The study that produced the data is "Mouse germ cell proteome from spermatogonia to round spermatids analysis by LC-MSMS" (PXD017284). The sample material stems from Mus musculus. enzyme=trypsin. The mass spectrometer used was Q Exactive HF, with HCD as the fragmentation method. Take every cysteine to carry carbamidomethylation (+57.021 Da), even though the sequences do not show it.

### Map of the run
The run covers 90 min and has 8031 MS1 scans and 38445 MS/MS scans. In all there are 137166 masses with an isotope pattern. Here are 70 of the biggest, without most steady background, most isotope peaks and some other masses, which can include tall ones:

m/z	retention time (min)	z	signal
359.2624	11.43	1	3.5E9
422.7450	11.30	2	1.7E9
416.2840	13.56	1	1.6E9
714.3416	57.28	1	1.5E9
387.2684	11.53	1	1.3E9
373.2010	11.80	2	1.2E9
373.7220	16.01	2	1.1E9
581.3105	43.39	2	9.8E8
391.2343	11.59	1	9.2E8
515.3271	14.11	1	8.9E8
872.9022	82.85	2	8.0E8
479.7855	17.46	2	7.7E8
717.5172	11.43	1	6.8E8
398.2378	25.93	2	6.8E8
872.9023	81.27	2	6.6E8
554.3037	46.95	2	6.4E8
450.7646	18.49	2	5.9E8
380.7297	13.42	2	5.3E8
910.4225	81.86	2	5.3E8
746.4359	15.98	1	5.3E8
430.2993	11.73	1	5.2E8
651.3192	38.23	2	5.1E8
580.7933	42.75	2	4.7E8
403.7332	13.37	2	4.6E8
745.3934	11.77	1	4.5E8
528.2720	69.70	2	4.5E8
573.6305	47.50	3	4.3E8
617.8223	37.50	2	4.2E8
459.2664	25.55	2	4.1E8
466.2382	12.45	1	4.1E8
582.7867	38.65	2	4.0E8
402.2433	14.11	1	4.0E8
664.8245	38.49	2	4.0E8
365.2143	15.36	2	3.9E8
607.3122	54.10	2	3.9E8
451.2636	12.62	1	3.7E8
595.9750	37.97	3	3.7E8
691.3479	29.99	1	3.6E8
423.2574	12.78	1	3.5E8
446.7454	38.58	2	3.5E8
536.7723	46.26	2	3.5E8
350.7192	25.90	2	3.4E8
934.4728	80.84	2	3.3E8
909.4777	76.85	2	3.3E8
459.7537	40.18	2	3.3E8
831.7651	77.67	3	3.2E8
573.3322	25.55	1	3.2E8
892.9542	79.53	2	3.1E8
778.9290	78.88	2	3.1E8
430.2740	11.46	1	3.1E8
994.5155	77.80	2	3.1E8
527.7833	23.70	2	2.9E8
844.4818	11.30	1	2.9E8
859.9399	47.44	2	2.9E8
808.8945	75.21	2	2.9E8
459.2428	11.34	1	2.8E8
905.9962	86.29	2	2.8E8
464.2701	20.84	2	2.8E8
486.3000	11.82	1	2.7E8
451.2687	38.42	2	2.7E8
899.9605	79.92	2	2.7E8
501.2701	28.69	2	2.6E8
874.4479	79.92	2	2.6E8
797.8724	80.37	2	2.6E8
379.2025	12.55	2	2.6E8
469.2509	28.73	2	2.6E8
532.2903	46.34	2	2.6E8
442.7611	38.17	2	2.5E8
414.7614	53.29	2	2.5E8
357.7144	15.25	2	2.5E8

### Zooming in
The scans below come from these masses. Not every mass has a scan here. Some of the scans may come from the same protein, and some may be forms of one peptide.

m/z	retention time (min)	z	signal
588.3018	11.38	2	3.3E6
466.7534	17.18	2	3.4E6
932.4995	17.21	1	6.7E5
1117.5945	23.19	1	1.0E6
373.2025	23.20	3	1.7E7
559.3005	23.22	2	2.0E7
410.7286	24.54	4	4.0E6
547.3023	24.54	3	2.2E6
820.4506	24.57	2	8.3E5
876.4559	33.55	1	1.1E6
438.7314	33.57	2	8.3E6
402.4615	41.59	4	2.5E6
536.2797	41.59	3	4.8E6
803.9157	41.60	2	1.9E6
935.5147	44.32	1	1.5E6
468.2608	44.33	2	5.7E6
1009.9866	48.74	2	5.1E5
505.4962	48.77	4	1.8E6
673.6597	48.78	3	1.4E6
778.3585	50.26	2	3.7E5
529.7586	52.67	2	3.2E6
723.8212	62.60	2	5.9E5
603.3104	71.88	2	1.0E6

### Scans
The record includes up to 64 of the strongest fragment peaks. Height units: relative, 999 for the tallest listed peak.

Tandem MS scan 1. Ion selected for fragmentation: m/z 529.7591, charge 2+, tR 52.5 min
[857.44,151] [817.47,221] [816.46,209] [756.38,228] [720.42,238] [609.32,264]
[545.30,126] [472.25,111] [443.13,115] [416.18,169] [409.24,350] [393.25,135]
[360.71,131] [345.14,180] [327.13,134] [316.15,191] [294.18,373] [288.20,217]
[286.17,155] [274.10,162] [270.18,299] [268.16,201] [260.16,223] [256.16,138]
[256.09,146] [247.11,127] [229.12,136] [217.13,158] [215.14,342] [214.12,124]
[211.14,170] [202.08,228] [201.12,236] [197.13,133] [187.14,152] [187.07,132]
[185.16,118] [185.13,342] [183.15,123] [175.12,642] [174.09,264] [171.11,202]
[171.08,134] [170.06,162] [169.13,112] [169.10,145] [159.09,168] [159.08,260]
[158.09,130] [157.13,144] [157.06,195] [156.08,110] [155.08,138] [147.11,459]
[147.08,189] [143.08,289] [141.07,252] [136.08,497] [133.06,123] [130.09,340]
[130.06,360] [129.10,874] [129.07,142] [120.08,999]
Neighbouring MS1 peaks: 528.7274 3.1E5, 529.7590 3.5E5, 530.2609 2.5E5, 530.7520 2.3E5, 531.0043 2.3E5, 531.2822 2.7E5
Putative peptide: NSTFSEVFK (99%)
What each peak is:
| m/z | ion |
|---|---|
| 120.08 | immonium F |
| 129.10 | y1-H2O |
| 130.09 | y1-NH3 |
| 147.11 | y1 |
| 174.09 | a2 |
| 202.08 | b2 |
| 294.18 | y2 |
| 316.15 | internal-SEV |
| 393.25 | y3 |
| 609.32 | y5 |
| 756.38 | y6 |
| 857.44 | y7 |

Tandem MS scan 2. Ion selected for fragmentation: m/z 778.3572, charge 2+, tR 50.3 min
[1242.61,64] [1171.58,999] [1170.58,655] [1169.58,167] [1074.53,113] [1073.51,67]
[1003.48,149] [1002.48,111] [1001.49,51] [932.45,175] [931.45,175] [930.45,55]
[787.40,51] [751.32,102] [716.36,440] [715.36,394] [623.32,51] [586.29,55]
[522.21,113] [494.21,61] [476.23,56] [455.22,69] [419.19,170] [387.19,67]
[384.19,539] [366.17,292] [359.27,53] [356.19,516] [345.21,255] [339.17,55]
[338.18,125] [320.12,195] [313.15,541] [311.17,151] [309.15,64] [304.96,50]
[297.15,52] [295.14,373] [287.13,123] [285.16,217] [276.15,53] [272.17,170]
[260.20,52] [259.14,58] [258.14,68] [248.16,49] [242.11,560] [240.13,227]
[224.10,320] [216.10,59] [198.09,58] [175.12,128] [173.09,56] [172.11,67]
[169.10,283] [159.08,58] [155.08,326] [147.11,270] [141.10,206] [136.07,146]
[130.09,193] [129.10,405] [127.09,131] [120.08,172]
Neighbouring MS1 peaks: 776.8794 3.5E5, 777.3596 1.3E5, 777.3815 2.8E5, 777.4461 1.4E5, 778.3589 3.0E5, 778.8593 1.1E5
Putative peptide: (pyro)-QSWHQTPDFTPTK (99%)
What each peak is:
| m/z | ion |
|---|---|
| 120.08 | immonium F |
| 129.10 | y1-H2O |
| 130.09 | y1-NH3 |
| 147.11 | y1 |
| 248.16 | y2 |
| 345.21 | y3 |
| 494.21 | a4 |
| 522.21 | b4 |
| 586.29 | y10²⁺ |
| 751.32 | b6 |
| 787.40 | y7-H2O |
| 1171.58 | y10 |

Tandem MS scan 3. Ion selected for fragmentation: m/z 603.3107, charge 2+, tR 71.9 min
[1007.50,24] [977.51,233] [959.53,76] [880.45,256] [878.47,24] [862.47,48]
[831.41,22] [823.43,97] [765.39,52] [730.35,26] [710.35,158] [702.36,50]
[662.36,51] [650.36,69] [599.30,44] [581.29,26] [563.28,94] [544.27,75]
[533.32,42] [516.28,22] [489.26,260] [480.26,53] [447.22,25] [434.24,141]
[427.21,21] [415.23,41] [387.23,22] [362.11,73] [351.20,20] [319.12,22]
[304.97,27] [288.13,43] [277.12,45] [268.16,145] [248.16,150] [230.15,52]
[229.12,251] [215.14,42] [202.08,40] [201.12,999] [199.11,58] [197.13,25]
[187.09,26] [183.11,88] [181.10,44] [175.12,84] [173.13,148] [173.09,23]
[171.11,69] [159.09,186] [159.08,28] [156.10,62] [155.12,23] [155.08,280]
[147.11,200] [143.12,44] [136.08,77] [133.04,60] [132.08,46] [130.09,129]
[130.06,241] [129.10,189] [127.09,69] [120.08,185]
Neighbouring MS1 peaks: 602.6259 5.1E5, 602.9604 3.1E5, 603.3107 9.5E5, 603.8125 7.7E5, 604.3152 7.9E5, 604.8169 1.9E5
Putative peptide: VEPGLFEWTK (99%)
What each peak is:
| m/z | ion |
|---|---|
| 120.08 | immonium F |
| 127.09 | internal-PG-CO |
| 129.10 | y1-H2O |
| 130.09 | y1-NH3 |
| 143.12 | internal-GL-CO |
| 147.11 | y1 |
| 155.08 | internal-PG |
| 159.09 | immonium W |
| 171.11 | internal-GL |
| 201.12 | a2 |
| 229.12 | b2 |
| 230.15 | y2-H2O |
| 248.16 | y2 |
| 268.16 | internal-PGL |
| 277.12 | internal-FE |
| 288.13 | internal-WT |
| 415.23 | internal-PGLF |
| 434.24 | y3 |
| 447.22 | internal-GLFE |
| 480.26 | y8-H2O²⁺ |
| 489.26 | y8²⁺ |
| 544.27 | internal-PGLFE |
| 563.28 | y4 |
| 710.35 | y5 |
| 730.35 | internal-PGLFEW |
| 823.43 | y6 |
| 880.45 | y7 |
| 977.51 | y8 |

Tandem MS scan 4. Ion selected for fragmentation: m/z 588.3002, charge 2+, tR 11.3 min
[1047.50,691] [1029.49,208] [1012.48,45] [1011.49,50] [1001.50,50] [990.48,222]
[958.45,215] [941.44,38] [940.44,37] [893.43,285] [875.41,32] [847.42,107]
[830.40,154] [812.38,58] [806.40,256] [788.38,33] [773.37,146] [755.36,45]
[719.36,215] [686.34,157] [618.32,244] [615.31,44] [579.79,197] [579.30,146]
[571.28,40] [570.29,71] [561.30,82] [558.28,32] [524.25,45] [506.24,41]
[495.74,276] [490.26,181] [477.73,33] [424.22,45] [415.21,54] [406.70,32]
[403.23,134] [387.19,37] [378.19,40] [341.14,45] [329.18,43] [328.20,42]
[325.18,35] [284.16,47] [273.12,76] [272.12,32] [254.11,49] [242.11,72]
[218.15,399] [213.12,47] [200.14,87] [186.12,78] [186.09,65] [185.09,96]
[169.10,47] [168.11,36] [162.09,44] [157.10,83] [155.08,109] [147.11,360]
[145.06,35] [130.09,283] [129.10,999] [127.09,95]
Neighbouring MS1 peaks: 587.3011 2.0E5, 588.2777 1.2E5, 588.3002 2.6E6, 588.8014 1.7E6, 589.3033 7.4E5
Putative peptide: KGPSSTGASGQAK (99%)
What each peak is:
| m/z | ion |
|---|---|
| 127.09 | internal-GP-CO |
| 129.10 | y1-H2O |
| 130.09 | y1-NH3 |
| 145.06 | internal-SG |
| 147.11 | y1 |
| 155.08 | internal-GP |
| 157.10 | internal-PS-CO |
| 168.11 | b2-H2O |
| 169.10 | b2-NH3 |
| 185.09 | internal-PS |
| 186.09 | internal-GQ |
| 186.12 | b2 |
| 200.14 | y2-H2O |
| 218.15 | y2 |
| 242.11 | internal-GPS |
| 254.11 | internal-PSS-H2O |
| 272.12 | internal-PSS |
| 273.12 | internal-SGQ |
| 328.20 | y3-H2O |
| 329.18 | y3-NH3 |
| 378.19 | b9-H2O²⁺ |
| 387.19 | b9²⁺ |
| 403.23 | y4 |
| 406.70 | b10-H2O²⁺ |
| 490.26 | y5 |
| 495.74 | y11²⁺ |
| 506.24 | b12-H2O²⁺ |
| 524.25 | y12²⁺ |
| 561.30 | y6 |
| 579.30 | parent-H2O²⁺ |
| 579.79 | parent-NH3²⁺ |
| 615.31 | b7 |
| 618.32 | y7 |
| 686.34 | b8 |
| 719.36 | y8 |
| 755.36 | b9-H2O |
| 773.37 | b9 |
| 788.38 | y9-H2O |
| 806.40 | y9 |
| 812.38 | b10-H2O |
| 830.40 | b10 |
| 875.41 | y10-H2O |
| 893.43 | y10 |
| 940.44 | b11-H2O |
| 941.44 | b11-NH3 |
| 958.45 | b11 |
| 990.48 | y11 |
| 1001.50 | a12 |
| 1011.49 | b12-H2O |
| 1029.49 | b12 |
| 1047.50 | y12 |

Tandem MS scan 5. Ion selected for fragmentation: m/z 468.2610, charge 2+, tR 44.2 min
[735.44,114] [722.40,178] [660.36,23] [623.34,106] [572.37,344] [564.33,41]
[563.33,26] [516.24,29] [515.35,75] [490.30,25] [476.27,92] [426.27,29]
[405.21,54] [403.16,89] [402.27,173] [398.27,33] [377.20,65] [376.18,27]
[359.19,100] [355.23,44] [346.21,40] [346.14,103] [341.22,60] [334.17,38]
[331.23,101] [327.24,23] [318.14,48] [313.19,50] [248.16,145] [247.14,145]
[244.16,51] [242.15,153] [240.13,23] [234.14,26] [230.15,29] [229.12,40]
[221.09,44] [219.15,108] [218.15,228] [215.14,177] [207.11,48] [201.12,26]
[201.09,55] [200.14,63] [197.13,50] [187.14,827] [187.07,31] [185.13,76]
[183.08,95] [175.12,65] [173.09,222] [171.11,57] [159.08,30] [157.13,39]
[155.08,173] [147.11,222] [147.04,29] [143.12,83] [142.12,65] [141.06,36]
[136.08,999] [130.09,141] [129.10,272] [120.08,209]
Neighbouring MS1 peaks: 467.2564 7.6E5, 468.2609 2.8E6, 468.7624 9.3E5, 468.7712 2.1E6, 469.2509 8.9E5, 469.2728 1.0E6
Putative peptide: EAYGLALAK (99%)
What each peak is:
| m/z | ion |
|---|---|
| 129.10 | y1-H2O |
| 130.09 | y1-NH3 |
| 136.08 | immonium Y |
| 143.12 | internal-GL-CO |
| 147.11 | y1 |
| 157.13 | internal-LA-CO |
| 171.11 | internal-GL |
| 173.09 | a2 |
| 183.08 | b2-H2O |
| 185.13 | internal-LA |
| 200.14 | y2-H2O |
| 201.09 | b2 |
| 201.12 | y2-NH3 |
| 218.15 | y2 |
| 221.09 | internal-YG |
| 242.15 | internal-GLA |
| 331.23 | y3 |
| 334.17 | internal-YGL |
| 346.14 | b3-H2O |
| 355.23 | internal-GLAL |
| 402.27 | y4 |
| 403.16 | b4-H2O |
| 405.21 | internal-AYGL |
| 515.35 | y5 |
| 516.24 | b5-H2O |
| 572.37 | y6 |
| 735.44 | y7 |

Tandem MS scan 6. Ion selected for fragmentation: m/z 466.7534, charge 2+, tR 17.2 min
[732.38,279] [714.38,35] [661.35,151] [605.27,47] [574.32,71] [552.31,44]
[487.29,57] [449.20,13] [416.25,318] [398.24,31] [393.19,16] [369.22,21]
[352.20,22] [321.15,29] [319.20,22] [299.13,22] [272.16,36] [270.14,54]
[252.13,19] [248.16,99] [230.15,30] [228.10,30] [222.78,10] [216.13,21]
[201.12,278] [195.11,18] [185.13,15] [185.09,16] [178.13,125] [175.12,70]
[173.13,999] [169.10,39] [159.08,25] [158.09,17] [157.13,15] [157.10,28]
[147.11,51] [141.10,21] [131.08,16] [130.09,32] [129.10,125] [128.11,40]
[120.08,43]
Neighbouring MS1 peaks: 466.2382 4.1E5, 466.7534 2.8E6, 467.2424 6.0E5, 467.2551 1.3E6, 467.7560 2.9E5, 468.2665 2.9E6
Putative peptide: SLASSAPATK (99%)
What each peak is:
| m/z | ion |
|---|---|
| 129.10 | y1-H2O |
| 130.09 | y1-NH3 |
| 131.08 | internal-AS-CO |
| 141.10 | internal-AP-CO |
| 147.11 | y1 |
| 157.13 | internal-LA-CO |
| 159.08 | internal-AS |
| 169.10 | internal-AP |
| 173.13 | a2 |
| 185.13 | internal-LA |
| 201.12 | b2 |
| 230.15 | y2-H2O |
| 248.16 | y2 |
| 252.13 | internal-PAT-H2O |
| 270.14 | internal-PAT |
| 272.16 | b3 |
| 319.20 | y3 |
| 398.24 | y4-H2O |
| 416.25 | y4 |
| 487.29 | y5 |
| 574.32 | y6 |
| 661.35 | y7 |
| 714.38 | y8-H2O |
| 732.38 | y8 |

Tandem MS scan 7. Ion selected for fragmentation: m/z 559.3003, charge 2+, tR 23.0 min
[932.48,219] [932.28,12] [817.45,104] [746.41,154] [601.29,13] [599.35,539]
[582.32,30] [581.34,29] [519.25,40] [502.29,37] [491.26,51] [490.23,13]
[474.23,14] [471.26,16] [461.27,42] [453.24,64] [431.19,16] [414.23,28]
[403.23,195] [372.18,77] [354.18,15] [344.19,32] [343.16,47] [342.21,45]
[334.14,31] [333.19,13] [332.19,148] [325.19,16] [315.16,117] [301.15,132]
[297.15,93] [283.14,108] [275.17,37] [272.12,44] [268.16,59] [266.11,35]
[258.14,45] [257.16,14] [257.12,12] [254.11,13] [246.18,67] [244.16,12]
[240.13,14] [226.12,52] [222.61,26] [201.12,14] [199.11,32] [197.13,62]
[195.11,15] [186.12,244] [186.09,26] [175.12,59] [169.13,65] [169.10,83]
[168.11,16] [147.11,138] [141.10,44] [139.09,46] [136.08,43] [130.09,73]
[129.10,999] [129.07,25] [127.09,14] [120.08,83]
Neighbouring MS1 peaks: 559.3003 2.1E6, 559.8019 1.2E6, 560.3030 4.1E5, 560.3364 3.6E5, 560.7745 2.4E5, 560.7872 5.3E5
Putative peptide: GKDAFPVAGQK (99%)
What each peak is:
| m/z | ion |
|---|---|
| 120.08 | immonium F |
| 129.07 | internal-AG |
| 129.10 | y1-H2O |
| 130.09 | y1-NH3 |
| 147.11 | y1 |
| 168.11 | b2-H2O |
| 169.10 | b2-NH3 |
| 169.13 | internal-PV-CO |
| 186.09 | internal-GQ |
| 186.12 | b2 |
| 197.13 | internal-PV |
| 257.12 | internal-AGQ |
| 257.16 | y2-H2O |
| 258.14 | y2-NH3 |
| 268.16 | internal-PVA |
| 275.17 | y2 |
| 283.14 | b3-H2O |
| 301.15 | b3 |
| 315.16 | y3-NH3 |
| 325.19 | internal-PVAG |
| 332.19 | y3 |
| 334.14 | internal-DAF |
| 344.19 | a4 |
| 354.18 | b4-H2O |
| 372.18 | b4 |
| 403.23 | y4 |
| 431.19 | internal-DAFP |
| 453.24 | internal-PVAGQ |
| 491.26 | a5 |
| 502.29 | y5 |
| 519.25 | b5 |
| 582.32 | y6-NH3 |
| 599.35 | y6 |
| 746.41 | y7 |
| 817.45 | y8 |
| 932.48 | y9 |

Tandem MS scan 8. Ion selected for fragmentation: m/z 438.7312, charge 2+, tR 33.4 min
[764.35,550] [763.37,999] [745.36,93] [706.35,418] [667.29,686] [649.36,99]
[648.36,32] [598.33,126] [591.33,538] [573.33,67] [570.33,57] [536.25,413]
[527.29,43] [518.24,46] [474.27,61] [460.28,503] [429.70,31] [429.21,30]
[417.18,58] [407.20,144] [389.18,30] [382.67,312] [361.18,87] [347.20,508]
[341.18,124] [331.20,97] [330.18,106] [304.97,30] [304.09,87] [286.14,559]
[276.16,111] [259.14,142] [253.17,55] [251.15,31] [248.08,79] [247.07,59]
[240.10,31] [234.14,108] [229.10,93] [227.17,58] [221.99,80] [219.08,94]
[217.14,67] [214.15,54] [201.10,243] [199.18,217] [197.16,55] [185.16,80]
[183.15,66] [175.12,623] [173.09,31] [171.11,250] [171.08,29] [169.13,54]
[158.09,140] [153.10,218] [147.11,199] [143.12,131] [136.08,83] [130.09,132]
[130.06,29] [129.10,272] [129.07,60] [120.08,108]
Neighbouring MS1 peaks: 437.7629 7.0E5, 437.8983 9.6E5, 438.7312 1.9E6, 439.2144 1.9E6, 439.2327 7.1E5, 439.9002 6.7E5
Putative peptide: LGDMIATR (99%)
What each peak is:
| m/z | ion |
|---|---|
| 143.12 | a2 |
| 153.10 | b2-H2O |
| 158.09 | y1-NH3 |
| 171.11 | b2 |
| 173.09 | internal-AT |
| 175.12 | y1 |
| 219.08 | internal-DM-CO |
| 247.07 | internal-DM |
| 259.14 | y2-NH3 |
| 276.16 | y2 |
| 286.14 | b3 |
| 304.09 | internal-GDM |
| 330.18 | y3-NH3 |
| 347.20 | y3 |
| 389.18 | a4 |
| 417.18 | b4 |
| 460.28 | y4 |
| 591.33 | y5 |
| 706.35 | y6 |
| 745.36 | y7-H2O |
| 763.37 | y7 |

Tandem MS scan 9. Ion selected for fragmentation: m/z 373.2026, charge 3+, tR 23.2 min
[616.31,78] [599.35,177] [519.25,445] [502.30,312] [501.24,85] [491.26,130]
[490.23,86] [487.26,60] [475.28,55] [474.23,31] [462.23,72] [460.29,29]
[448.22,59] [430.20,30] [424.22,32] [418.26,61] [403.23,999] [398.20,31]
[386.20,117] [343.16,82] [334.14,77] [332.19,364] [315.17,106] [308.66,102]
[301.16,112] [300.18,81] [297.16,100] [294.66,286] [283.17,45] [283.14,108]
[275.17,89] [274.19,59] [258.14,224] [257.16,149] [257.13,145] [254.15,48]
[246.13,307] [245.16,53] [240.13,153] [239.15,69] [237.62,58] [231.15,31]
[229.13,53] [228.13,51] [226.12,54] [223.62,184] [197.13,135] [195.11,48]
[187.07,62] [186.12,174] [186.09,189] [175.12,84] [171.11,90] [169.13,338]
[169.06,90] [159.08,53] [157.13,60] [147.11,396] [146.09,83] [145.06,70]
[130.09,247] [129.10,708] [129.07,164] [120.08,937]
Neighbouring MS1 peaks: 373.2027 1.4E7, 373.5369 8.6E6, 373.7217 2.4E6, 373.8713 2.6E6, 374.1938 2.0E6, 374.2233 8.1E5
The same neutral mass as scan 7, in a different charge state and at about the same time. Shared peaks include scan 7's b2, b5, y1, y2, y3, y4, y5 and y6.
Putative peptide: GKDAFPVAGQK (98%)
What each peak is:
| m/z | ion |
|---|---|
| 120.08 | immonium F |
| 129.07 | internal-AG |
| 129.10 | y1-H2O |
| 130.09 | y1-NH3 |
| 147.11 | y1 |
| 159.08 | internal-DA-CO |
| 169.13 | internal-PV-CO |
| 171.11 | internal-VA |
| 186.09 | internal-GQ |
| 186.12 | b2 |
| 187.07 | internal-DA |
| 197.13 | internal-PV |
| 228.13 | internal-VAG |
| 258.14 | y2-NH3 |
| 275.17 | y2 |
| 283.14 | b3-H2O |
| 300.18 | y6²⁺ |
| 308.66 | b6²⁺ |
| 315.17 | y3-NH3 |
| 332.19 | y3 |
| 334.14 | internal-DAF |
| 386.20 | y4-NH3 |
| 403.23 | y4 |
| 462.23 | internal-KDAF |
| 491.26 | a5 |
| 501.24 | b5-H2O |
| 502.30 | y5 |
| 519.25 | b5 |
| 599.35 | y6 |
| 616.31 | b6 |

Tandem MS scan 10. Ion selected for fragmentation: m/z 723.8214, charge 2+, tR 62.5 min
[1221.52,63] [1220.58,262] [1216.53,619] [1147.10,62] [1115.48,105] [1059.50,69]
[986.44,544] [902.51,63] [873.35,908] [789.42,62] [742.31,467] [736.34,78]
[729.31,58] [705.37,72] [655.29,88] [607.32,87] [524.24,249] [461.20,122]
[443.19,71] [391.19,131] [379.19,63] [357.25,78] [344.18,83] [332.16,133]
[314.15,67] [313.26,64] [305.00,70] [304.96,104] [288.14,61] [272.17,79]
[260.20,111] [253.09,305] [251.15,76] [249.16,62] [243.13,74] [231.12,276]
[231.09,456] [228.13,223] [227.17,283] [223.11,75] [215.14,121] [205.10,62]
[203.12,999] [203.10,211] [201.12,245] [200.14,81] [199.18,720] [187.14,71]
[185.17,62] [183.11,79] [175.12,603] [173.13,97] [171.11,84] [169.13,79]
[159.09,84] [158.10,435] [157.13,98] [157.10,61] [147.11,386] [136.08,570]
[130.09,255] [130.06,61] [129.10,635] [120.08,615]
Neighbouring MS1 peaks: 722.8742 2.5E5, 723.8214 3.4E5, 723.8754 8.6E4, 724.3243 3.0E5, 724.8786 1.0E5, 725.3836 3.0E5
Putative peptide: MVTEIMSMGYER (99%)
What each peak is:
| m/z | ion |
|---|---|
| 136.08 | immonium Y |
| 173.13 | internal-VT-CO |
| 175.12 | y1 |
| 183.11 | internal-VT-H2O |
| 201.12 | internal-VT |
| 203.12 | a2 |
| 215.14 | internal-EI-CO |
| 231.12 | b2 |
| 243.13 | internal-EI |
| 314.15 | b3-H2O |
| 332.16 | b3 |
| 344.18 | internal-TEI |
| 443.19 | b4-H2O |
| 461.20 | b4 |
| 524.24 | y4 |
| 655.29 | y5 |
| 742.31 | y6 |
| 873.35 | y7 |
| 986.44 | y8 |
| 1115.48 | y9 |
| 1216.53 | y10 |

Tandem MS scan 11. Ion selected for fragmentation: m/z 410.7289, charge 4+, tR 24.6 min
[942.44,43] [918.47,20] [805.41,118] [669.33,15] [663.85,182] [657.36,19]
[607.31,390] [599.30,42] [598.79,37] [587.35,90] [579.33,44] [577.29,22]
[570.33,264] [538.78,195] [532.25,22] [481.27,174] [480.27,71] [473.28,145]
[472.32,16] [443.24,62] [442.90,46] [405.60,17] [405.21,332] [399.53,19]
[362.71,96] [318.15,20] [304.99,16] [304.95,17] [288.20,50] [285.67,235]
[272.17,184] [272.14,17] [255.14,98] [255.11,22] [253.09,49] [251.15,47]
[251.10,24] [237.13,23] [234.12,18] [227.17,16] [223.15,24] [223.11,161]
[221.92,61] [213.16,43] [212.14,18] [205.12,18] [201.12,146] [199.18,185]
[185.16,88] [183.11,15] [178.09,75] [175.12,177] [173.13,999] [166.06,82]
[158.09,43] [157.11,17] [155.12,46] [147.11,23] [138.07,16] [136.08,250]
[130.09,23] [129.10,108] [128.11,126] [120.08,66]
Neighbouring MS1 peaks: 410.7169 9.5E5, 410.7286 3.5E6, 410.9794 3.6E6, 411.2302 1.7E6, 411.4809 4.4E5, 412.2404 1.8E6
Putative peptide: TVILHDRPEVAHPR (99%)
What each peak is:
| m/z | ion |
|---|---|
| 157.11 | y1-H2O |
| 158.09 | y1-NH3 |
| 173.13 | a2 |
| 175.12 | y1 |
| 183.11 | b2-H2O |
| 185.16 | internal-VI-CO |
| 199.18 | internal-IL-CO |
| 201.12 | b2 |
| 205.12 | y3²⁺ |
| 213.16 | internal-VI |
| 223.15 | internal-LH-CO |
| 227.17 | internal-IL |
| 251.15 | internal-LH |
| 253.09 | internal-HD |
| 255.14 | y2-NH3 |
| 272.17 | y2 |
| 405.21 | y10³⁺ |
| 442.90 | y11³⁺ |
| 443.24 | y11³⁺ isotope |
| 480.27 | y4 |
| 481.27 | y8²⁺ |
| 538.78 | y9²⁺ |
| 579.33 | y5 |
| 598.79 | y10-NH3²⁺ |
| 599.30 | y10-NH3²⁺ isotope |
| 607.31 | y10²⁺ |
| 663.85 | y11²⁺ |

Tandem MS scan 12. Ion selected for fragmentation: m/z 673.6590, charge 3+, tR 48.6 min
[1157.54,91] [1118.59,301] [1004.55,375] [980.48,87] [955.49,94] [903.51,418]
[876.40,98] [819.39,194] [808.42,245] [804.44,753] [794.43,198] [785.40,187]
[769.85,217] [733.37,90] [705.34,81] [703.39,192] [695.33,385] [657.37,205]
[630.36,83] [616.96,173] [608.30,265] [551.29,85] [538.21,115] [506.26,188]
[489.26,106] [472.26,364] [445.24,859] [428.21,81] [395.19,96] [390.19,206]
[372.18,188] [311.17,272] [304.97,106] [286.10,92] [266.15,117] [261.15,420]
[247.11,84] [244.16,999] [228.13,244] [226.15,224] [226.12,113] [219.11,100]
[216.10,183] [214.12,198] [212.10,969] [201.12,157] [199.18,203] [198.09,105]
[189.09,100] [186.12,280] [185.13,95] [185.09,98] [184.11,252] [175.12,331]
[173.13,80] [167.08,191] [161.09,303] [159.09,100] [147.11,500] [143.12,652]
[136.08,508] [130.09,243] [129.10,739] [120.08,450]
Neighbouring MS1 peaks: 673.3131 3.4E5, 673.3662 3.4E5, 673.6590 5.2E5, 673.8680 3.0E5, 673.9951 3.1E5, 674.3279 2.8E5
Putative peptide: GIPNVEDAENWHGKPMPK (99%)
What each peak is:
| m/z | ion |
|---|---|
| 129.10 | y1-H2O |
| 130.09 | y1-NH3 |
| 143.12 | a2 |
| 147.11 | y1 |
| 159.09 | immonium W |
| 226.15 | y2-H2O |
| 244.16 | y2 |
| 311.17 | internal-PNV |
| 472.26 | y4 |
| 616.96 | y16³⁺ |
| 657.37 | y6 |
| 769.85 | y13²⁺ |
| 794.43 | y7 |
| 819.39 | y14²⁺ |
| 876.40 | y15²⁺ |

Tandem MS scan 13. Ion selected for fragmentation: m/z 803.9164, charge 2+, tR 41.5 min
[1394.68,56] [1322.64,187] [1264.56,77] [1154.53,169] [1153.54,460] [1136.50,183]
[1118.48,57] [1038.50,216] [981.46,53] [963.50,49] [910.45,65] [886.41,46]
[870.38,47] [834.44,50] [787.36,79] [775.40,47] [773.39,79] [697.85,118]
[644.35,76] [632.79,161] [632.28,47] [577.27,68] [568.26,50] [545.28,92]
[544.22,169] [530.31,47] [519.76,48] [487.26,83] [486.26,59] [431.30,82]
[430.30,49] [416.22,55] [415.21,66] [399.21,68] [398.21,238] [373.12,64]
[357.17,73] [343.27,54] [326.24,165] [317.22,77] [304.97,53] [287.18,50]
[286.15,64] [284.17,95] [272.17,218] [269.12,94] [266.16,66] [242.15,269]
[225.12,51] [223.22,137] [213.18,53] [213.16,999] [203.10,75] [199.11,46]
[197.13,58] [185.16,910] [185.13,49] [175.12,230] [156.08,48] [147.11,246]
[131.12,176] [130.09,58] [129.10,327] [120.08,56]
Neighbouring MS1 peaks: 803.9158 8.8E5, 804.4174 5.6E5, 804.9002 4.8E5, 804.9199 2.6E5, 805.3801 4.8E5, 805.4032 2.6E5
Putative peptide: LVLQN(deam)GAHEVFNHK (99%)
What each peak is:
| m/z | ion |
|---|---|
| 120.08 | immonium F |
| 129.10 | y1-H2O |
| 130.09 | y1-NH3 |
| 147.11 | y1 |
| 185.16 | a2 |
| 213.16 | b2 |
| 242.15 | internal-LQ |
| 266.16 | y2-H2O |
| 284.17 | y2 |
| 326.24 | b3 |
| 357.17 | internal-LQN(deam) |
| 398.21 | y3 |
| 519.76 | y9²⁺ |
| 545.28 | y4 |
| 568.26 | y10-H2O²⁺ |
| 577.27 | y10²⁺ |
| 632.79 | y11-NH3²⁺ |
| 644.35 | y5 |
| 697.85 | y12²⁺ |
| 773.39 | y6 |
| 834.44 | b8 |
| 910.45 | y7 |
| 963.50 | b9 |
| 1038.50 | y9 |
| 1136.50 | y10-NH3 |
| 1153.54 | y10 |
| 1264.56 | y11-NH3 |
| 1394.68 | y12 |

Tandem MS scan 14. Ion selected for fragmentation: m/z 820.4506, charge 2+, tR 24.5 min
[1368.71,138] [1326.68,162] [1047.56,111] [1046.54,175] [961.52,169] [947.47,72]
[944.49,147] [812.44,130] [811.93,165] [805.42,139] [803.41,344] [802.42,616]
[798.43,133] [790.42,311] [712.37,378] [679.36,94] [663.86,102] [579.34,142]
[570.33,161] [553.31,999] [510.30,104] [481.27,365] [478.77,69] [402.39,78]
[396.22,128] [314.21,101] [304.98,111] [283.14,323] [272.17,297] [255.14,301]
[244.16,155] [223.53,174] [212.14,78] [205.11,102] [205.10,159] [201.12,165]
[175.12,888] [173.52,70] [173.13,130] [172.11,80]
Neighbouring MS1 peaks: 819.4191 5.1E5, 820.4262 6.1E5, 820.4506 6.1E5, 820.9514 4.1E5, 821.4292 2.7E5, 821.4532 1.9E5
Same neutral mass as scan 11, at another charge and at about the same time. Recurring here: that scan's b2, y1, y2, y5, y8²⁺ and y11²⁺.
Putative peptide: TVILHDRPEVAHPR (99%)
What each peak is:
| m/z | ion |
|---|---|
| 173.13 | a2 |
| 175.12 | y1 |
| 201.12 | b2 |
| 255.14 | y2-NH3 |
| 272.17 | y2 |
| 314.21 | b3 |
| 481.27 | y8²⁺ |
| 579.34 | y5 |
| 663.86 | y11²⁺ |
| 679.36 | b6 |
| 805.42 | y7 |
| 811.93 | parent-NH3²⁺ |
| 944.49 | y8-NH3 |
| 961.52 | y8 |
| 1326.68 | y11 |
| 1368.71 | b12 |

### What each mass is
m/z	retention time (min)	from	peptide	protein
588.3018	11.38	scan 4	KGPSSTGASGQAK	Sltm
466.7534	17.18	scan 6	SLASSAPATK	Tcof1
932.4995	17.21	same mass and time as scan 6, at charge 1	SLASSAPATK	Tcof1
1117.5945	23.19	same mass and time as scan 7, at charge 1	GKDAFPVAGQK	Rad23b
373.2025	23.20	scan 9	GKDAFPVAGQK	Rad23b
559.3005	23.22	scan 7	GKDAFPVAGQK	Rad23b
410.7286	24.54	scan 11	TVILHDRPEVAHPR	Sltm
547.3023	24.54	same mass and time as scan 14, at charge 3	TVILHDRPEVAHPR	Sltm
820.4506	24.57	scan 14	TVILHDRPEVAHPR	Sltm
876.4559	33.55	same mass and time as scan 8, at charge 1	LGDMIATR	Tktl2
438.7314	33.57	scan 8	LGDMIATR	Tktl2
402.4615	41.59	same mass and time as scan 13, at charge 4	LVLQN(deam)GAHEVFNHK	Cryz
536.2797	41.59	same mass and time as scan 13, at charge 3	LVLQN(deam)GAHEVFNHK	Cryz
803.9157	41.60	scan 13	LVLQN(deam)GAHEVFNHK	Cryz
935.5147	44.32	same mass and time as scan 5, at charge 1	EAYGLALAK	Tktl2
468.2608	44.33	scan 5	EAYGLALAK	Tktl2
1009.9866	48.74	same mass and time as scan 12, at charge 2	GIPNVEDAENWHGKPMPK	Tktl2
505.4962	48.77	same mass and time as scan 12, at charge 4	GIPNVEDAENWHGKPMPK	Tktl2
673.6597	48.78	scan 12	GIPNVEDAENWHGKPMPK	Tktl2
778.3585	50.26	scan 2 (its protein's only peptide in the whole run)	(pyro)-QSWHQTPDFTPTK	Zhx3 (rests on one peptide)
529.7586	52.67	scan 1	NSTFSEVFK	Tktl2
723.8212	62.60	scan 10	MVTEIMSMGYER	Rad23b
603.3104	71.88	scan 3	VEPGLFEWTK	Ubash3b

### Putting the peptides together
- Scans 1, 5, 8 and 12: 4 peptides of Transketolase-like protein 2 (Tktl2, Q9D4D4). These scans cover residues 252-269, 316-332 and 349-357 of its 627 residues.
- Scans 4, 11 and 14: 2 peptides of SAFB-like transcription modulator (Sltm, Q8CH25). These scans cover residues 340-352 and 852-865 of its 1031 residues.
- Scans 7, 9 and 10: 2 peptides of UV excision repair protein RAD23 homolog B (Rad23b, P54728). These scans cover residues 35-45 and 193-204 of its 416 residues.